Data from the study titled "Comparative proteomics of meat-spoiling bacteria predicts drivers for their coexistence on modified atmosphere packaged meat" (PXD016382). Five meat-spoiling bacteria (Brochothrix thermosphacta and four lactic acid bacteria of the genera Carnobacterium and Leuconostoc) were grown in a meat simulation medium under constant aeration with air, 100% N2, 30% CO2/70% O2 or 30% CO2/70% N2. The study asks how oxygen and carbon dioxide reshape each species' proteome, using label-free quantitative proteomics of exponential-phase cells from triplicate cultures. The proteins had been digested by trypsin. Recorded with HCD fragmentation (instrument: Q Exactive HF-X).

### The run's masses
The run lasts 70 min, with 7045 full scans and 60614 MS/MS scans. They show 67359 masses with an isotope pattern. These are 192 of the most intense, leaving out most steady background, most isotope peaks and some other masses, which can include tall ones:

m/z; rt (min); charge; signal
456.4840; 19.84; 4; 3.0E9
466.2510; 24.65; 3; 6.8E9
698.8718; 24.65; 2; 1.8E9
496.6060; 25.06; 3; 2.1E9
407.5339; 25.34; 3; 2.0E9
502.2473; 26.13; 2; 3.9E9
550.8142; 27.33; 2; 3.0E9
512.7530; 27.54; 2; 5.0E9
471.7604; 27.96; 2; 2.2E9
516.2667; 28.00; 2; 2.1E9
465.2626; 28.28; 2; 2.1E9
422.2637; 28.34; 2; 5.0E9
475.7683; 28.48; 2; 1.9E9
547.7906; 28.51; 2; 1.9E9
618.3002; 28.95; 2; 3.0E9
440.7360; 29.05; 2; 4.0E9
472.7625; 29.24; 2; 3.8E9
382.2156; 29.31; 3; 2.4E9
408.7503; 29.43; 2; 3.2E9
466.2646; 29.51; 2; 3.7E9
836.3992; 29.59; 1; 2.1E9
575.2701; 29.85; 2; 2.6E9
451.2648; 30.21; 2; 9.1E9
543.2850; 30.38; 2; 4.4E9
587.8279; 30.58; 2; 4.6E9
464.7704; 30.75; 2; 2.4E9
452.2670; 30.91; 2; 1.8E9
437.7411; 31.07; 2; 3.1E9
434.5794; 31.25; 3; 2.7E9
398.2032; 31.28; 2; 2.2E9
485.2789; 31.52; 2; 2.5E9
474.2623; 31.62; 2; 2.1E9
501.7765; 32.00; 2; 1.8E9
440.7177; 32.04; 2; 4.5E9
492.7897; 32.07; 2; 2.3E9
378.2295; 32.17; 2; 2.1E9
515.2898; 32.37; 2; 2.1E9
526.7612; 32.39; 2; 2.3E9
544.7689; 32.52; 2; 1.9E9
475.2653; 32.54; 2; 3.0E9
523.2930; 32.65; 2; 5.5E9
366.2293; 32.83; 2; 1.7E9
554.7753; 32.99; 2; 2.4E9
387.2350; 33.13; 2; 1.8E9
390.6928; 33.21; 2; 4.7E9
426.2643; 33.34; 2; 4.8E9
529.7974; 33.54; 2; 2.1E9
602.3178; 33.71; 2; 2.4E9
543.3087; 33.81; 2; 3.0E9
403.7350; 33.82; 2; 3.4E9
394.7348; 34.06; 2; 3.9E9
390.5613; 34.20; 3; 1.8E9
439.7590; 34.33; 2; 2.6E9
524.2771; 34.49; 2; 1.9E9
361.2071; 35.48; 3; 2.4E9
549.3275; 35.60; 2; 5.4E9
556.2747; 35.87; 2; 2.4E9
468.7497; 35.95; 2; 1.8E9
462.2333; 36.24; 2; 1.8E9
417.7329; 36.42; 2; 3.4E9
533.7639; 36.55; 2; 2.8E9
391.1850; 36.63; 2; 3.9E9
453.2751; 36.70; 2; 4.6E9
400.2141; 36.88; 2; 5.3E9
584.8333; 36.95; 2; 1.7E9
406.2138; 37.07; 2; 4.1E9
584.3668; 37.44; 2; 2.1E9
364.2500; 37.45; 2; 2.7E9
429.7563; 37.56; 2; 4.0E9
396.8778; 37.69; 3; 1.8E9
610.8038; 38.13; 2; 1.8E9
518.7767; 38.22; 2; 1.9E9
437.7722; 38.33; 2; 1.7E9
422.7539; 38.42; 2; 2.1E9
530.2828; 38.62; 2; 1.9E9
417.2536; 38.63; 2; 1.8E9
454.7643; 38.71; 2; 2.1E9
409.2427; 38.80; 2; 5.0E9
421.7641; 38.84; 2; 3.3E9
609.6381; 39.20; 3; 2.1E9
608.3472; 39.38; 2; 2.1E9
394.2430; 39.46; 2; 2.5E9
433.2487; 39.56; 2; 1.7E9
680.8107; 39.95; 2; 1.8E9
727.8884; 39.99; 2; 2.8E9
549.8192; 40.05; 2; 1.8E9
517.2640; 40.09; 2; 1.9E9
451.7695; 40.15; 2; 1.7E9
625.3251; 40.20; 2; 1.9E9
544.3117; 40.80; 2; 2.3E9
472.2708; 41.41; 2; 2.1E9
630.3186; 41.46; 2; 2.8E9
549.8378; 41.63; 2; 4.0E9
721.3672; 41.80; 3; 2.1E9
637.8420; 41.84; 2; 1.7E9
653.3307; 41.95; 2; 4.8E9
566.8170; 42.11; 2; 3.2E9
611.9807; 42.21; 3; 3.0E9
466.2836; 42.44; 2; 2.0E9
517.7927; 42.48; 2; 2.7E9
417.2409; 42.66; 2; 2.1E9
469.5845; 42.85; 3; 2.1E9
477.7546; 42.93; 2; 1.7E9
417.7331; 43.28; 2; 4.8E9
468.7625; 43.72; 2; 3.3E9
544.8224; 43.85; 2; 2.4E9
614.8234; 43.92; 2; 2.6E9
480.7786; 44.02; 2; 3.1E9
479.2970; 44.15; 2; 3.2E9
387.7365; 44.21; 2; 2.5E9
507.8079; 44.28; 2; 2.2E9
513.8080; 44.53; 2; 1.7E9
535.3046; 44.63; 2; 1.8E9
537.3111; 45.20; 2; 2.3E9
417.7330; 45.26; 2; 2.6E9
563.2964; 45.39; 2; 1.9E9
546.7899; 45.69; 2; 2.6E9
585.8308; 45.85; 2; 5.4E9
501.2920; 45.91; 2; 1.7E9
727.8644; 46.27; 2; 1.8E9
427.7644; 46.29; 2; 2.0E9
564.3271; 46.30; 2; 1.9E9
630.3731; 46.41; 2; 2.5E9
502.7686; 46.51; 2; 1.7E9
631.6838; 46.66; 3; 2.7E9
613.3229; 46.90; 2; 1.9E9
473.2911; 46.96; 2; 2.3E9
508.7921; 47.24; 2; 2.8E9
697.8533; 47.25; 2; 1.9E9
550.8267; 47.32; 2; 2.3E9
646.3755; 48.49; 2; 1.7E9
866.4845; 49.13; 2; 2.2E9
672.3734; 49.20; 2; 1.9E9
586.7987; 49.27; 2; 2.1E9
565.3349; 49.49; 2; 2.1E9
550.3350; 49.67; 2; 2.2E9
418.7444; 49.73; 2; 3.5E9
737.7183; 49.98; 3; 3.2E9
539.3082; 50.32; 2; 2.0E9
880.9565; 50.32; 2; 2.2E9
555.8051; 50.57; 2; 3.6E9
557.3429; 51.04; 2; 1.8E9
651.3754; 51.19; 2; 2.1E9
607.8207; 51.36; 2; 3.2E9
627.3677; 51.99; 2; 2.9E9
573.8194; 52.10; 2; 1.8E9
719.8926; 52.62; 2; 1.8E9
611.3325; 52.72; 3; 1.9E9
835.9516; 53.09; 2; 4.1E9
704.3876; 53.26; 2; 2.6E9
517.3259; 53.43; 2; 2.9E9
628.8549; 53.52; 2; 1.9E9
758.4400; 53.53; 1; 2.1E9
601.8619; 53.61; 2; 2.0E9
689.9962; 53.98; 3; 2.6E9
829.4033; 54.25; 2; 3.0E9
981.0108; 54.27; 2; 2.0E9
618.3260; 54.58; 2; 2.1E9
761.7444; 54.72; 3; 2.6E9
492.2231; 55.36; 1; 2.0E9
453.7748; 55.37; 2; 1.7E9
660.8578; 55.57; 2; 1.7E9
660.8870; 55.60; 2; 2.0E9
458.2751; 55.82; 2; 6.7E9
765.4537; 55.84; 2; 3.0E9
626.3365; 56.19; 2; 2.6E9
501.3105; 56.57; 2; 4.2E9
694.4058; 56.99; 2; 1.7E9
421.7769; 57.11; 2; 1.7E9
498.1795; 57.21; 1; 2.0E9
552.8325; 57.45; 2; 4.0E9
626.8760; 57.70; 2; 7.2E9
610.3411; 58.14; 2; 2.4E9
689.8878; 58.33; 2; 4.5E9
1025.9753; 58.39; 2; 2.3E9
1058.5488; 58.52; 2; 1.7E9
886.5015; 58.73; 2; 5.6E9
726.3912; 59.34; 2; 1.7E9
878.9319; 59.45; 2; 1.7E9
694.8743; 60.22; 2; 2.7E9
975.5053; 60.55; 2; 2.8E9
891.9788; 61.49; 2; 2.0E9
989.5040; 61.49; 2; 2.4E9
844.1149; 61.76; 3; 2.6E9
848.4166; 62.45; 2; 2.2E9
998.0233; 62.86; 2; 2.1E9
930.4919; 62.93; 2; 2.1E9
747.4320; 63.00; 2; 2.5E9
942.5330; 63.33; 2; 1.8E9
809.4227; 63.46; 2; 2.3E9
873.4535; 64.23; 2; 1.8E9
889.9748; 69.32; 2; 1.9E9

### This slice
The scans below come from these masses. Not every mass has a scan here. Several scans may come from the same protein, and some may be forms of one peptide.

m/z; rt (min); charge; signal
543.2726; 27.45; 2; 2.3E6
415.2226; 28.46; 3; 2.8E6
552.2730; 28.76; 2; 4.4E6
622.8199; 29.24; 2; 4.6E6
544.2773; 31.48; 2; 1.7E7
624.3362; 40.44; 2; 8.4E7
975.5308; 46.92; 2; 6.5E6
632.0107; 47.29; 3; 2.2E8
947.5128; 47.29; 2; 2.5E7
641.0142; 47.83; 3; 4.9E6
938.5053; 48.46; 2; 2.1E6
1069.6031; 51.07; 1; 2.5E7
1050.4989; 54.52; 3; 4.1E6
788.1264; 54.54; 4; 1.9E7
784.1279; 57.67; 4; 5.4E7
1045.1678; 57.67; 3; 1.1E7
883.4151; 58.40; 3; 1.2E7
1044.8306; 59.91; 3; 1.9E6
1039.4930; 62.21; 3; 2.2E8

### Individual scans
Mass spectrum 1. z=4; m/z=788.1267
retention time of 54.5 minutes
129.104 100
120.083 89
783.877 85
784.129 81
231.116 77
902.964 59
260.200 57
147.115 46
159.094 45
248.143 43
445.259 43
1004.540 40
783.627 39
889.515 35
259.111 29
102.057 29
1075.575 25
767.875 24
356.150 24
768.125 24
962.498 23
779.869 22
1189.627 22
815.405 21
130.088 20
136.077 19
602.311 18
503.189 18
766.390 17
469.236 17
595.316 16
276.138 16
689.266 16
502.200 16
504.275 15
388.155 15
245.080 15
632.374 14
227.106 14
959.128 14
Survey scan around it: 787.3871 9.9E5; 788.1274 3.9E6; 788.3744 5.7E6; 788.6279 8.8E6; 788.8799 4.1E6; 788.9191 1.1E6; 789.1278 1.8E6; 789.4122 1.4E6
Candidates: {"QFEDWM(+15.99)NSYKPEELFNADGSLKDELK": "90%"}
Peak annotations:
129.104 100 y1-H2O
120.083 89 F immonium
783.877 85 p-NH3 4+
784.129 81 p-NH3 4+ 13C
231.116 77 ?
902.964 59 y16 2+
260.200 57 y2
147.115 46 y1
159.094 45 W immonium
248.143 43 a2
445.259 43 y8 2+
1004.540 40 y9
783.627 39 p-H2O 4+
889.515 35 y8
259.111 29 b2-NH3
102.057 29 E immonium
1075.575 25 y10
767.875 24 ?
356.150 24 internal PEE
768.125 24 ?
962.498 23 ?
779.869 22 ?
1189.627 22 y11
815.405 21 y21 3+
130.088 20 y1-NH3
136.077 19 Y immonium
602.311 18 y16 3+
503.189 18 b4-NH3
766.390 17 y20 3+
469.236 17 internal PEEL
595.316 16 y11 2+
276.138 16 b2
689.266 16 b5-NH3
502.200 16 b4-H2O
504.275 15 y4
388.155 15 b3-NH3
245.080 15 internal ED
632.374 14 y5
227.106 14 internal PE
959.128 14 ?

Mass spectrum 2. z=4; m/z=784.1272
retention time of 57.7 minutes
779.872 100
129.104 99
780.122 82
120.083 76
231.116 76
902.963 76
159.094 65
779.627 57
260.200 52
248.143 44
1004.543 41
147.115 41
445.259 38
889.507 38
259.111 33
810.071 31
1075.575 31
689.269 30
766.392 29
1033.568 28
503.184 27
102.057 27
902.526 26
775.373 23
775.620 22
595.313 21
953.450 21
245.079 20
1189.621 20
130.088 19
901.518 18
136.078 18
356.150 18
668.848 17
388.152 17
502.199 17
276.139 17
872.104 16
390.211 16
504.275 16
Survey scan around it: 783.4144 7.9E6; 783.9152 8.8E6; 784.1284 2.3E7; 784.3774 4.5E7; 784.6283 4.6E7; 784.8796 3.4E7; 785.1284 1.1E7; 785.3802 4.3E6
Compared with scan 1, the neutral mass is about 16.00 Da lighter. The peaks in common include that scan's y8, y8 2+, y9, y10, y11, y11 2+, y16 2+ and y20 3+. Moved by the same mass, divided by the ion's charge: that scan's y21 3+ to 810.071.
Candidates: {"QFEDWMNSYKPEELFNADGSLKDELK": "99%"}
Peak annotations:
779.872 100 p-NH3 4+
129.104 99 y1-H2O
780.122 82 p-NH3 4+ 13C
120.083 76 F immonium
231.116 76 ?
902.963 76 y16 2+
159.094 65 W immonium
779.627 57 p-H2O 4+
260.200 52 y2
248.143 44 a2
1004.543 41 y9
147.115 41 y1
445.259 38 y8 2+
889.507 38 y8
259.111 33 b2-NH3
810.071 31 y21 3+
1075.575 31 y10
689.269 30 b5-NH3
766.392 29 y20 3+
1033.568 28 ?
503.184 27 b4-NH3
102.057 27 E immonium
902.526 26 ?
775.373 23 ?
775.620 22 ?
595.313 21 y11 2+
953.450 21 y24 3+
245.079 20 internal ED
1189.621 20 y11
130.088 19 y1-NH3
901.518 18 ?
136.078 18 Y immonium
356.150 18 internal PEE
668.848 17 y12 2+
388.152 17 b3-NH3
502.199 17 b4-H2O
276.139 17 b2
872.104 16 y22 3+
390.211 16 ?
504.275 16 y4

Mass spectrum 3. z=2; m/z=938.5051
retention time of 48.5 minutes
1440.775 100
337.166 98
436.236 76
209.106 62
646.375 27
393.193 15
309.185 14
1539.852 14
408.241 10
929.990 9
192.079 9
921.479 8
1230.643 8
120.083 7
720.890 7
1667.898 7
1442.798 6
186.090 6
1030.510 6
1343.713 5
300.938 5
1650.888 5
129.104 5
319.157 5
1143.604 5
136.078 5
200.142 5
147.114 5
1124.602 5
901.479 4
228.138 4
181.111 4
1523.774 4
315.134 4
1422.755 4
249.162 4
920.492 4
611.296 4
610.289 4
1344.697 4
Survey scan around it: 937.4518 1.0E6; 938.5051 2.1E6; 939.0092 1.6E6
Candidates: {"AHQVPLSLEQN(-17.03)DLSTLK": "50%", "AHQVPLSLEQ(-17.03)NDLSTLK": "20%"}
Peak annotations, taking the likeliest candidate:
1440.775 100 y13
337.166 98 b3
436.236 76 b4
209.106 62 b2
646.375 27 b6
393.193 15 ?
309.185 14 ?
1539.852 14 y14
408.241 10 a4
929.990 9 p-NH3 2+
192.079 9 ?
921.479 8 ?
1230.643 8 y11
120.083 7 ?
720.890 7 y13 2+
1667.898 7 y15
1442.798 6 ?
186.090 6 ?
1030.510 6 y9
1343.713 5 y12
300.938 5 ?
1650.888 5 y15-NH3
129.104 5 y1-H2O
319.157 5 b3-H2O
1143.604 5 y10
136.078 5 ?
200.142 5 internal QV-CO
147.114 5 y1
1124.602 5 ?
901.479 4 y8
228.138 4 internal QV
181.111 4 a2
1523.774 4 ?
315.134 4 ?
1422.755 4 y13-H2O
249.162 4 ?
920.492 4 ?
611.296 4 ?
610.289 4 ?
1344.697 4 ?

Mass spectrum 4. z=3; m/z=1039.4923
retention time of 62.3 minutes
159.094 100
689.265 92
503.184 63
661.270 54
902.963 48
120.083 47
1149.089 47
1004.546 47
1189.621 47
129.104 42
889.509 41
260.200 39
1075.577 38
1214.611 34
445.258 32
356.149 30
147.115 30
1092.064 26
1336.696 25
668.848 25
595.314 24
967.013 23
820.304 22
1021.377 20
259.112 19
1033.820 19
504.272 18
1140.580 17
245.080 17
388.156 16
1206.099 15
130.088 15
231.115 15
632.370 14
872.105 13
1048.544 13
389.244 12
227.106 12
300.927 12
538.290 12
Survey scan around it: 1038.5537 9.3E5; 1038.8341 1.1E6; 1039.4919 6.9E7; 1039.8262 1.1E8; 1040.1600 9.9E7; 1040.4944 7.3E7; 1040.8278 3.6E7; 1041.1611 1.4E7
Against scan 2, the neutral mass is about 17.02 Da lighter. Shared peaks include that scan's y8, y8 2+, y9, y10, y11, y11 2+, y12 2+ and y16 2+. Moved by the same mass: that scan's b2 to 259.112.
Candidates: {"(-17.03)-QFEDWMNSYKPEELFNADGSLKDELK": "99%"}
Peak annotations:
159.094 100 W immonium
689.265 92 b5
503.184 63 b4
661.270 54 a5
902.963 48 y16 2+
120.083 47 F immonium
1149.089 47 y20 2+
1004.546 47 y9
1189.621 47 y11
129.104 42 y1-H2O
889.509 41 y8
260.200 39 y2
1075.577 38 y10
1214.611 34 y21 2+
445.258 32 y8 2+
356.149 30 internal PEE
147.115 30 y1
1092.064 26 y19 2+
1336.696 25 y12
668.848 25 y12 2+
595.314 24 y11 2+
967.013 23 y17 2+
820.304 22 b6
1021.377 20 b8
259.112 19 b2
1033.820 19 p-NH3 3+
504.272 18 y4
1140.580 17 y20-NH3 2+
245.080 17 internal ED
388.156 16 b3
1206.099 15 y21-NH3 2+
130.088 15 y1-NH3
231.115 15 a2
632.370 14 y5
872.105 13 ?
1048.544 13 y18 2+
389.244 12 y3
227.106 12 internal PE
300.927 12 ?
538.290 12 y10 2+

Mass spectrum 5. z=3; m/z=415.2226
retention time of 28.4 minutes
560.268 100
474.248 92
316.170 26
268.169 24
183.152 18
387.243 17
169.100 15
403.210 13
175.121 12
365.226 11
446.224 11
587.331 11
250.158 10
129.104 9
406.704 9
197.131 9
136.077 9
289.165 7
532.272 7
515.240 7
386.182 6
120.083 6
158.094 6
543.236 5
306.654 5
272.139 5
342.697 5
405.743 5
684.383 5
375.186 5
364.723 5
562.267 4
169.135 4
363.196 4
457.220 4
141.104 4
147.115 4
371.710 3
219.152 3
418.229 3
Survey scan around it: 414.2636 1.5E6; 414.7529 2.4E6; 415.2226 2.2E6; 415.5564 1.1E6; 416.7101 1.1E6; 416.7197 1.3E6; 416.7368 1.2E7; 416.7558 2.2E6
Candidates: {"RMSANPIANGGR": "99%"}
Peak annotations:
560.268 100 b5
474.248 92 y5
316.170 26 ?
268.169 24 ?
183.152 18 ?
387.243 17 ?
169.100 15 ?
403.210 13 y4
175.121 12 y1
365.226 11 ?
446.224 11 b4
587.331 11 y6
250.158 10 ?
129.104 9 ?
406.704 9 ?
197.131 9 ?
136.077 9 ?
289.165 7 y3
532.272 7 a5
515.240 7 ?
386.182 6 y4-NH3
120.083 6 ?
158.094 6 y1-NH3
543.236 5 b5-NH3
306.654 5 ?
272.139 5 y3-NH3
342.697 5 y7 2+
405.743 5 ?
684.383 5 y7
375.186 5 b3
364.723 5 ?
562.267 4 ?
169.135 4 ?
363.196 4 ?
457.220 4 y5-NH3
141.104 4 ?
147.115 4 ?
371.710 3 ?
219.152 3 ?
418.229 3 a4

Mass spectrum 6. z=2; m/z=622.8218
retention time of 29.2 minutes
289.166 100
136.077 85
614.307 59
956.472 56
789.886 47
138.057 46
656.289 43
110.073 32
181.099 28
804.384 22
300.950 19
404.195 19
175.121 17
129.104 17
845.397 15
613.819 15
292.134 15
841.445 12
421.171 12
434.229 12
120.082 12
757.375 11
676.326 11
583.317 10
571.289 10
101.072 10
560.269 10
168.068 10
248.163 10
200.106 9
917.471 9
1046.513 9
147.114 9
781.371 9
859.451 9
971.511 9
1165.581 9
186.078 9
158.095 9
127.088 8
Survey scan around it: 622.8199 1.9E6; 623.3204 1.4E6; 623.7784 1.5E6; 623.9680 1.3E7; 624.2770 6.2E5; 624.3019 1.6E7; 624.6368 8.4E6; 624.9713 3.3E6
Compared with scan 5, the neutral mass is about 0.98 Da heavier. The peaks in common include scan 5's b5, y1 and y3. Moved by the same mass: scan 5's y4 to 404.195.
Candidates: {"RMSANPIAN(+0.98)GGR": "65%"}
Peak annotations:
289.166 100 y3
136.077 85 ?
614.307 59 p-NH3 2+
956.472 56 b9
789.886 47 ?
138.057 46 ?
656.289 43 ?
110.073 32 ?
181.099 28 ?
804.384 22 ?
300.950 19 ?
404.195 19 y4
175.121 17 y1
129.104 17 ?
845.397 15 ?
613.819 15 p-H2O 2+
292.134 15 ?
841.445 12 b8
421.171 12 ?
434.229 12 ?
120.082 12 ?
757.375 11 ?
676.326 11 ?
583.317 10 ?
571.289 10 y6-NH3
101.072 10 ?
560.269 10 b5
168.068 10 ?
248.163 10 ?
200.106 9 ?
917.471 9 ?
1046.513 9 ?
147.114 9 ?
781.371 9 ?
859.451 9 ?
971.511 9 ?
1165.581 9 ?
186.078 9 ?
158.095 9 y1-NH3
127.088 8 ?

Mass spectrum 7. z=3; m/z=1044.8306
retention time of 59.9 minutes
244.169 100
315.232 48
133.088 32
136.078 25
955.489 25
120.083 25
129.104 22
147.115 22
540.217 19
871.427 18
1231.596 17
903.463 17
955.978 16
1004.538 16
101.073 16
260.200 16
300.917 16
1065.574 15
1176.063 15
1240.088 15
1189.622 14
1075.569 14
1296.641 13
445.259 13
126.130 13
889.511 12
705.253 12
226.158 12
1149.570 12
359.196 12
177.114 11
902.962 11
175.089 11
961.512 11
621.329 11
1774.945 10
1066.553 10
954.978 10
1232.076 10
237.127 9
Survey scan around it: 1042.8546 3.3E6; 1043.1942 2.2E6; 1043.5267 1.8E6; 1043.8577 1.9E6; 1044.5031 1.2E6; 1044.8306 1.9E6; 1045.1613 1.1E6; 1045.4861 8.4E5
Compared with scan 4, the neutral mass is about 16.01 Da heavier. Recurring here: that scan's y1, y2, y8, y8 2+, y9, y10, y11 and y16 2+.
Candidates: {"(-17.03)-QFEDWM(+15.99)NSYKPEELFNADGSLKDELK": "90%"}
Peak annotations:
244.169 100 ?
315.232 48 ?
133.088 32 ?
136.078 25 Y immonium
955.489 25 ?
120.083 25 F immonium
129.104 22 y1-H2O
147.115 22 y1
540.217 19 ?
871.427 18 ?
1231.596 17 ?
903.463 17 y16 2+ 13C
955.978 16 ?
1004.538 16 y9
101.073 16 Q immonium
260.200 16 y2
300.917 16 ?
1065.574 15 ?
1176.063 15 ?
1240.088 15 ?
1189.622 14 y11
1075.569 14 y10
1296.641 13 ?
445.259 13 y8 2+
126.130 13 ?
889.511 12 y8
705.253 12 ?
226.158 12 ?
1149.570 12 ?
359.196 12 ?
177.114 11 ?
902.962 11 y16 2+
175.089 11 ?
961.512 11 ?
621.329 11 ?
1774.945 10 ?
1066.553 10 ?
954.978 10 ?
1232.076 10 ?
237.127 9 ?

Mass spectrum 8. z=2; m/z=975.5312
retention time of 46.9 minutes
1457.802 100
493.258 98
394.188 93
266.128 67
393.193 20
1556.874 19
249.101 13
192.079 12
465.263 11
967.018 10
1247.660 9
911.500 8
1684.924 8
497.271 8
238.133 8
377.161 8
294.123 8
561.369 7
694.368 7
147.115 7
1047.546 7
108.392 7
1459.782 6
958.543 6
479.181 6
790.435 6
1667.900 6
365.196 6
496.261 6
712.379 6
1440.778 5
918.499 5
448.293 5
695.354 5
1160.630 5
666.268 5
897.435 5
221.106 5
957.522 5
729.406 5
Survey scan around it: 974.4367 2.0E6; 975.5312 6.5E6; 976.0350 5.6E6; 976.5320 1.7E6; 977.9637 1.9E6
Candidates: {"(+57.02)-AHQVPLSLEQNDLSTLK": "75%", "AH(+57.02)QVPLSLEQNDLSTLK": "10%"}
Peak annotations, taking the likeliest candidate:
1457.802 100 y13
493.258 98 b4
394.188 93 b3
266.128 67 b2
393.193 20 ?
1556.874 19 y14
249.101 13 ?
192.079 12 ?
465.263 11 a4
967.018 10 p-NH3 2+
1247.660 9 y11
911.500 8 y16 2+
1684.924 8 y15
497.271 8 ?
238.133 8 a2
377.161 8 b3-NH3
294.123 8 ?
561.369 7 y5
694.368 7 ?
147.115 7 y1
1047.546 7 y9
108.392 7 ?
1459.782 6 ?
958.543 6 ?
479.181 6 ?
790.435 6 b7
1667.900 6 y15-NH3
365.196 6 internal HQV
496.261 6 ?
712.379 6 ?
1440.778 5 y13-NH3
918.499 5 y8
448.293 5 ?
695.354 5 b12 2+
1160.630 5 y10
666.268 5 ?
897.435 5 ?
221.106 5 ?
957.522 5 ?
729.406 5 y13 2+

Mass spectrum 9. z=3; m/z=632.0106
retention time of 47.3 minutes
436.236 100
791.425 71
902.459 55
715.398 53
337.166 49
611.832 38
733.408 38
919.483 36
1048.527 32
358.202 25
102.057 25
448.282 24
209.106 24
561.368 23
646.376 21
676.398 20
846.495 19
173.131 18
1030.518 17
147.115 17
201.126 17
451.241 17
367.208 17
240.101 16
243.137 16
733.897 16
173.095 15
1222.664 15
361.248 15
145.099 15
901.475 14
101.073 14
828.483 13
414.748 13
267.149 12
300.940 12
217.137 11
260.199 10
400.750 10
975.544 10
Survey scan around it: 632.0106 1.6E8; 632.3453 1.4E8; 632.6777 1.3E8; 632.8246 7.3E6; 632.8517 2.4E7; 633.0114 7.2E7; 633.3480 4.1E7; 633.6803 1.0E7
Candidates: {"AHQVPLSLEQN(+0.98)DLSTLK": "99%"}
Peak annotations:
436.236 100 b4
791.425 71 y7
902.459 55 y8-NH3
715.398 53 b7-H2O
337.166 49 b3
611.832 38 ?
733.408 38 b7
919.483 36 y8
1048.527 32 y9
358.202 25 b7-H2O 2+
102.057 25 E immonium
448.282 24 y4
209.106 24 b2
561.368 23 y5
646.376 21 b6
676.398 20 y6
846.495 19 b8
173.131 18 internal LS-CO
1030.518 17 y9-H2O
147.115 17 y1
201.126 17 internal LS
451.241 17 y8-H2O 2+
367.208 17 b7 2+
240.101 16 ?
243.137 16 internal LE
733.897 16 ?
173.095 15 ?
1222.664 15 ?
361.248 15 y3
145.099 15 ?
901.475 14 y8-H2O
101.073 14 Q immonium
828.483 13 b8-H2O
414.748 13 b8-H2O 2+
267.149 12 b5 2+
300.940 12 ?
217.137 11 ?
260.199 10 y2
400.750 10 ?
975.544 10 b9

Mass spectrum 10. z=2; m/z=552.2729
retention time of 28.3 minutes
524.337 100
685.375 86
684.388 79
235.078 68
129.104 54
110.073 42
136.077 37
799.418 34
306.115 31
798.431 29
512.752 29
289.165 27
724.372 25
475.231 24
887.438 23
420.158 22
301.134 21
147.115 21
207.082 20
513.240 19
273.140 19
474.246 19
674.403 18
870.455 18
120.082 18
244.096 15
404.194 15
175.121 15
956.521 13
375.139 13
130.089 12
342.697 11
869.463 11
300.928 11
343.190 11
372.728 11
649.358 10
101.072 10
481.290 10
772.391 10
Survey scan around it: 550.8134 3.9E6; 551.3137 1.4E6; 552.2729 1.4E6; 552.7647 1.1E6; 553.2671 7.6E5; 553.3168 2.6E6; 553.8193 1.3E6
Compared with scan 5, this peptide measures about 140.11 Da lighter. The peaks in common include scan 5's y1, y3, y5, y7 and y7 2+. Shifted by that mass: that scan's b3 to 235.078 (b2 here), b4 to 306.115 (b3 here), b5 to 420.158 (b4 here).
Candidates: {"M(+15.99)SANPIANGGR": "99%"}
Peak annotations:
524.337 100 ?
685.375 86 ?
684.388 79 y7
235.078 68 b2
129.104 54 ?
110.073 42 ?
136.077 37 ?
799.418 34 ?
306.115 31 b3
798.431 29 y8
512.752 29 ?
289.165 27 y3
724.372 25 ?
475.231 24 ?
887.438 23 ?
420.158 22 b4
301.134 21 ?
147.115 21 ?
207.082 20 a2
513.240 19 ?
273.140 19 ?
474.246 19 y5
674.403 18 ?
870.455 18 ?
120.082 18 ?
244.096 15 ?
404.194 15 ?
175.121 15 y1
956.521 13 ?
375.139 13 ?
130.089 12 ?
342.697 11 y7 2+
869.463 11 y9
300.928 11 ?
343.190 11 ?
372.728 11 ?
649.358 10 ?
101.072 10 ?
481.290 10 ?
772.391 10 ?

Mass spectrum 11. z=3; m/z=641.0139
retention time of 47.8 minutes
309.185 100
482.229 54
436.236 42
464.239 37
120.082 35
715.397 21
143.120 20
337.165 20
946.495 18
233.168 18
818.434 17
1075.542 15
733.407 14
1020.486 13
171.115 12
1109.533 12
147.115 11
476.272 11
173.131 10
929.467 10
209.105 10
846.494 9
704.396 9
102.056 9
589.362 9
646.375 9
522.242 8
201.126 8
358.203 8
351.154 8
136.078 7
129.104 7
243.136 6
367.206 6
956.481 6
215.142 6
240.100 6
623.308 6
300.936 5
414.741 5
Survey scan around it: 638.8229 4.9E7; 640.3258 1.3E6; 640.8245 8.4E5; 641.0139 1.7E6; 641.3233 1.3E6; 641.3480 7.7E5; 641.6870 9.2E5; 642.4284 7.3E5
Relative to scan 9, the neutral mass is about 27.01 Da heavier. The peaks in common include scan 9's b2, b3, b4, b6, b7, b7 2+, b8 and y1. Moved by the same mass: that scan's y7 to 818.434, y8 to 946.495, y9 to 1075.542.
Candidates: {"AHQVPLSLEQNDLS(+27.99)TLK": "65%", "AHQVPLSLEQNDLST(+27.99)LK": "25%"}
Peak annotations, taking the likeliest candidate:
309.185 100 ?
482.229 54 ?
436.236 42 b4
464.239 37 ?
120.082 35 ?
715.397 21 b7-H2O
143.120 20 ?
337.165 20 b3
946.495 18 y8
233.168 18 ?
818.434 17 y7
1075.542 15 y9
733.407 14 b7
1020.486 13 ?
171.115 12 ?
1109.533 12 ?
147.115 11 y1
476.272 11 y4
173.131 10 ?
929.467 10 y8-NH3
209.105 10 b2
846.494 9 b8
704.396 9 y6
102.056 9 E immonium
589.362 9 y5
646.375 9 b6
522.242 8 ?
201.126 8 ?
358.203 8 b7-H2O 2+
351.154 8 ?
136.078 7 ?
129.104 7 y1-H2O
243.136 6 ?
367.206 6 b7 2+
956.481 6 ?
215.142 6 ?
240.100 6 ?
623.308 6 ?
300.936 5 ?
414.741 5 b8-H2O 2+

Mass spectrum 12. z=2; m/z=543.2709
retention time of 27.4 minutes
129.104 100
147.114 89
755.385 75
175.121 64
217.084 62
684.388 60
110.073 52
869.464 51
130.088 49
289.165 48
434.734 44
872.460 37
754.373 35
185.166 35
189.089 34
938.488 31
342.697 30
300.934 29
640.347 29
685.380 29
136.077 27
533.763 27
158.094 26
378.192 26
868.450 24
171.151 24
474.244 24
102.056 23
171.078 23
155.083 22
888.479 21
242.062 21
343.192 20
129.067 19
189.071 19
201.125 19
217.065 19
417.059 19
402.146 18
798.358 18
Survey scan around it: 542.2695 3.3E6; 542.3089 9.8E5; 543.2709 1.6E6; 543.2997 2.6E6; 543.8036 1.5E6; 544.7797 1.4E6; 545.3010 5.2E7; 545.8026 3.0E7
Against scan 10, the neutral mass is about 18.00 Da lighter. Shared peaks include that scan's y1, y3, y5, y7, y7 2+ and y9. Moved by the same mass: scan 10's b4 to 402.146.
Candidates: {"M(+15.99)S(-18.01)ANPIANGGR": "90%"}
Peak annotations:
129.104 100 ?
147.114 89 ?
755.385 75 ?
175.121 64 y1
217.084 62 ?
684.388 60 y7
110.073 52 ?
869.464 51 y9
130.088 49 ?
289.165 48 y3
434.734 44 ?
872.460 37 ?
754.373 35 ?
185.166 35 ?
189.089 34 ?
938.488 31 y10
342.697 30 y7 2+
300.934 29 ?
640.347 29 ?
685.380 29 ?
136.077 27 ?
533.763 27 ?
158.094 26 y1-NH3
378.192 26 ?
868.450 24 ?
171.151 24 ?
474.244 24 y5
102.056 23 ?
171.078 23 ?
155.083 22 ?
888.479 21 ?
242.062 21 ?
343.192 20 ?
129.067 19 ?
189.071 19 a2
201.125 19 ?
217.065 19 b2
417.059 19 ?
402.146 18 b4
798.358 18 ?

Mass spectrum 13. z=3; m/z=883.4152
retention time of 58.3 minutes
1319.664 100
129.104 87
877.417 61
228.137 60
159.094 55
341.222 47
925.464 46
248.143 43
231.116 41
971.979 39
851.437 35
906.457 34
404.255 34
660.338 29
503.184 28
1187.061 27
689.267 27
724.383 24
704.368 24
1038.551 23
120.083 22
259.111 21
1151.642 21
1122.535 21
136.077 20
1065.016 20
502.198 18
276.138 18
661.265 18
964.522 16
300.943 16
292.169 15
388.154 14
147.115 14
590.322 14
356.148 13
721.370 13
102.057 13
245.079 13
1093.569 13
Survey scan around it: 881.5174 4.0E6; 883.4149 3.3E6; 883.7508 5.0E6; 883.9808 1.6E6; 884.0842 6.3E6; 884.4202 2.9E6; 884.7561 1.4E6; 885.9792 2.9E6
Relative to scan 2, this peptide measures about 485.26 Da lighter. Recurring here: that scan's b2 and y1. Shifted by that mass, divided by the ion's charge: that scan's y8 to 404.255 (y4 here), y10 to 590.322 (y6 here), y11 to 704.368 (y7 here), y16 2+ to 660.338 (y12 2+ here).
Candidates: {"QFEDWMNSYKPEELFNADGSLK": "99%"}
Peak annotations:
1319.664 100 y12
129.104 87 y1-H2O
877.417 61 p-H2O 3+
228.137 60 ?
159.094 55 W immonium
341.222 47 ?
925.464 46 ?
248.143 43 a2
231.116 41 ?
971.979 39 y17 2+
851.437 35 y8
906.457 34 y16 2+
404.255 34 y4
660.338 29 y12 2+
503.184 28 b4-NH3
1187.061 27 y20 2+
689.267 27 b5-NH3
724.383 24 y13 2+
704.368 24 y7
1038.551 23 ?
120.083 22 F immonium
259.111 21 b2-NH3
1151.642 21 ?
1122.535 21 y19 2+
136.077 20 Y immonium
1065.016 20 y18 2+
502.198 18 b4-H2O
276.138 18 b2
661.265 18 ?
964.522 16 y9
300.943 16 ?
292.169 15 internal YK
388.154 14 b3-NH3
147.115 14 y1
590.322 14 y6
356.148 13 internal PEE
721.370 13 ?
102.057 13 E immonium
245.079 13 internal ED
1093.569 13 y10

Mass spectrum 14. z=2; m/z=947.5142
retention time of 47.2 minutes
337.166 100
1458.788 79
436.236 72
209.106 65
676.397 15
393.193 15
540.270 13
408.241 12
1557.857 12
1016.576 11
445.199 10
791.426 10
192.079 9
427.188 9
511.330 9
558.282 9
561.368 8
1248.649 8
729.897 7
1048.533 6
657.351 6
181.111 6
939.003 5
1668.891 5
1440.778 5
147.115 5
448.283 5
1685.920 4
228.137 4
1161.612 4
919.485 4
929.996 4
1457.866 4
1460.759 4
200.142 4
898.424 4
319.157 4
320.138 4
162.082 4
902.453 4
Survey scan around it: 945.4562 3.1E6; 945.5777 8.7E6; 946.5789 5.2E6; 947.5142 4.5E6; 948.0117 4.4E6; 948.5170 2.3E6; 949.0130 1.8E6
The same neutral mass as scan 9, in a different charge state and at about the same time. Shared peaks include that scan's b4, y1, y4, y5, y6, y7, y8 and y9.
Candidates: {"AHQVPLSLEQN(+0.98)DLSTLK": "99%"}
Peak annotations:
337.166 100 b3
1458.788 79 y13
436.236 72 b4
209.106 65 b2
676.397 15 y6
393.193 15 ?
540.270 13 ?
408.241 12 a4
1557.857 12 y14
1016.576 11 ?
445.199 10 ?
791.426 10 y7
192.079 9 ?
427.188 9 ?
511.330 9 ?
558.282 9 ?
561.368 8 y5
1248.649 8 y11
729.897 7 y13 2+
1048.533 6 y9
657.351 6 ?
181.111 6 a2
939.003 5 p-NH3 2+
1668.891 5 y15-NH3
1440.778 5 y13-H2O
147.115 5 y1
448.283 5 y4
1685.920 4 y15
228.137 4 internal QV
1161.612 4 y10
919.485 4 y8
929.996 4 ?
1457.866 4 ?
1460.759 4 ?
200.142 4 internal QV-CO
898.424 4 ?
319.157 4 b3-H2O
320.138 4 b3-NH3
162.082 4 ?
902.453 4 y8-NH3

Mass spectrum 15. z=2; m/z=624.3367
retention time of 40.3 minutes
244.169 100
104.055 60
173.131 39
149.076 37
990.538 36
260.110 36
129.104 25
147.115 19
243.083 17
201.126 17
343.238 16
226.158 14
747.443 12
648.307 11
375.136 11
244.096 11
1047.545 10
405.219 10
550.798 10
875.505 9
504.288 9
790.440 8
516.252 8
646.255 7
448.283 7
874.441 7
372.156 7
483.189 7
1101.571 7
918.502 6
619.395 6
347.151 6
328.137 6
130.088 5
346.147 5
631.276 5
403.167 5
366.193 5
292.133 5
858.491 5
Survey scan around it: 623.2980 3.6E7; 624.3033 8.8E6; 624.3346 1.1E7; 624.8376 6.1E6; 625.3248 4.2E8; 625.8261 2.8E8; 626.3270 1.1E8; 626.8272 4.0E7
Candidates: {"SLEQNDLSTLK": "99%"}
Peak annotations:
244.169 100 ?
104.055 60 ?
173.131 39 a2
149.076 37 ?
990.538 36 ?
260.110 36 ?
129.104 25 y1-H2O
147.115 19 y1
243.083 17 ?
201.126 17 b2
343.238 16 y3-H2O
226.158 14 ?
747.443 12 ?
648.307 11 ?
375.136 11 ?
244.096 11 ?
1047.545 10 y9
405.219 10 ?
550.798 10 ?
875.505 9 ?
504.288 9 ?
790.440 8 y7
516.252 8 ?
646.255 7 ?
448.283 7 y4
874.441 7 ?
372.156 7 internal EQN
483.189 7 ?
1101.571 7 ?
918.502 6 y8
619.395 6 ?
347.151 6 ?
328.137 6 ?
130.088 5 y1-NH3
346.147 5 ?
631.276 5 ?
403.167 5 ?
366.193 5 ?
292.133 5 ?
858.491 5 ?

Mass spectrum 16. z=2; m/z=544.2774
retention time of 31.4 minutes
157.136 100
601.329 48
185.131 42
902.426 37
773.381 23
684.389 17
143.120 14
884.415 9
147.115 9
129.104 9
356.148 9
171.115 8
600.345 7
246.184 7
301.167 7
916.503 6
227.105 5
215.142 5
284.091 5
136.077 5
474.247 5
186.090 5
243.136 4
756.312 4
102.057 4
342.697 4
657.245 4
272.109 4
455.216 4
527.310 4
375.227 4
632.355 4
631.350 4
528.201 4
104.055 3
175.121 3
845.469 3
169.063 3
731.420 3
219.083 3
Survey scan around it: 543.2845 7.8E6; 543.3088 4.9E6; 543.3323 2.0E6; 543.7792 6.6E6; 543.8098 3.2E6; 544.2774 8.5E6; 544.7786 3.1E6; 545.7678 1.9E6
Against scan 10, the neutral mass is about 15.99 Da lighter. The peaks in common include scan 10's y1, y5, y7 and y7 2+. Moved by the same mass: scan 10's b2 to 219.083.
Candidates: {"MSANPIANGGR": "90%"}
Peak annotations:
157.136 100 ?
601.329 48 ?
185.131 42 ?
902.426 37 ?
773.381 23 ?
684.389 17 y7
143.120 14 ?
884.415 9 ?
147.115 9 ?
129.104 9 ?
356.148 9 ?
171.115 8 ?
600.345 7 ?
246.184 7 ?
301.167 7 ?
916.503 6 ?
227.105 5 ?
215.142 5 ?
284.091 5 ?
136.077 5 ?
474.247 5 y5
186.090 5 ?
243.136 4 ?
756.312 4 ?
102.057 4 ?
342.697 4 y7 2+
657.245 4 ?
272.109 4 b3-H2O
455.216 4 ?
527.310 4 ?
375.227 4 ?
632.355 4 ?
631.350 4 ?
528.201 4 ?
104.055 3 M immonium
175.121 3 y1
845.469 3 ?
169.063 3 ?
731.420 3 ?
219.083 3 b2

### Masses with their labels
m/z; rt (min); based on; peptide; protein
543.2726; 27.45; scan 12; M(+15.99)S(-18.01)ANPIANGGR; Phosphoketolase family protein (A0A9Q3SWF7)
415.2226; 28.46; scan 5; RMSANPIANGGR; Phosphoketolase family protein (A0A9Q3SWF7)
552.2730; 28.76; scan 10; M(+15.99)SANPIANGGR; Phosphoketolase family protein (A0A9Q3SWF7)
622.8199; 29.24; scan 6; RMSANPIAN(+0.98)GGR (uncertain); Phosphoketolase family protein (A0A9Q3SWF7), if the peptide is right
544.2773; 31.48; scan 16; MSANPIANGGR; Phosphoketolase family protein (A0A9Q3SWF7)
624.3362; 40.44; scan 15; SLEQNDLSTLK; Phosphoketolase family protein (A0A9Q3SWF7)
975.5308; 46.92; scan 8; (+57.02)-AHQVPLSLEQNDLSTLK (site uncertain); Phosphoketolase family protein (A0A9Q3SWF7)
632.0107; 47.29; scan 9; AHQVPLSLEQN(+0.98)DLSTLK; Phosphoketolase family protein (A0A9Q3SWF7)
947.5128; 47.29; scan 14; AHQVPLSLEQN(+0.98)DLSTLK; Phosphoketolase family protein (A0A9Q3SWF7)
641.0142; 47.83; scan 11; AHQVPLSLEQNDLS(+27.99)TLK (site uncertain); Phosphoketolase family protein (A0A9Q3SWF7)
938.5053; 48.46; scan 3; AHQVPLSLEQN(-17.03)DLSTLK (only a guess); Phosphoketolase family protein (A0A9Q3SWF7), if the peptide is right
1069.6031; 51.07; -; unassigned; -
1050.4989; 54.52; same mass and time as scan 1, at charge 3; QFEDWM(+15.99)NSYKPEELFNADGSLKDELK; Phosphoketolase family protein (A0A9Q3SWF7)
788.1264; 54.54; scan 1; QFEDWM(+15.99)NSYKPEELFNADGSLKDELK; Phosphoketolase family protein (A0A9Q3SWF7)
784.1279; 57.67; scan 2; QFEDWMNSYKPEELFNADGSLKDELK; Phosphoketolase family protein (A0A9Q3SWF7)
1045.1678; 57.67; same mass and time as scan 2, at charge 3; QFEDWMNSYKPEELFNADGSLKDELK; Phosphoketolase family protein (A0A9Q3SWF7)
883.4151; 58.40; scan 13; QFEDWMNSYKPEELFNADGSLK; Phosphoketolase family protein (A0A9Q3SWF7)
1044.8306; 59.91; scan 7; (-17.03)-QFEDWM(+15.99)NSYKPEELFNADGSLKDELK; Phosphoketolase family protein (A0A9Q3SWF7)
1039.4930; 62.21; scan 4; (-17.03)-QFEDWMNSYKPEELFNADGSLKDELK; Phosphoketolase family protein (A0A9Q3SWF7)

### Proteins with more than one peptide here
- Scans 1, 2, 4, 5, 7, 8, 9, 10, 11, 12, 13, 14, 15 and 16: 6 peptides of Phosphoketolase family protein (C122C_1576, A0A9Q3SWF7). These scans cover residues 314-356 and 365-376 of its 817 residues. Scans 3 and 6 may belong here too.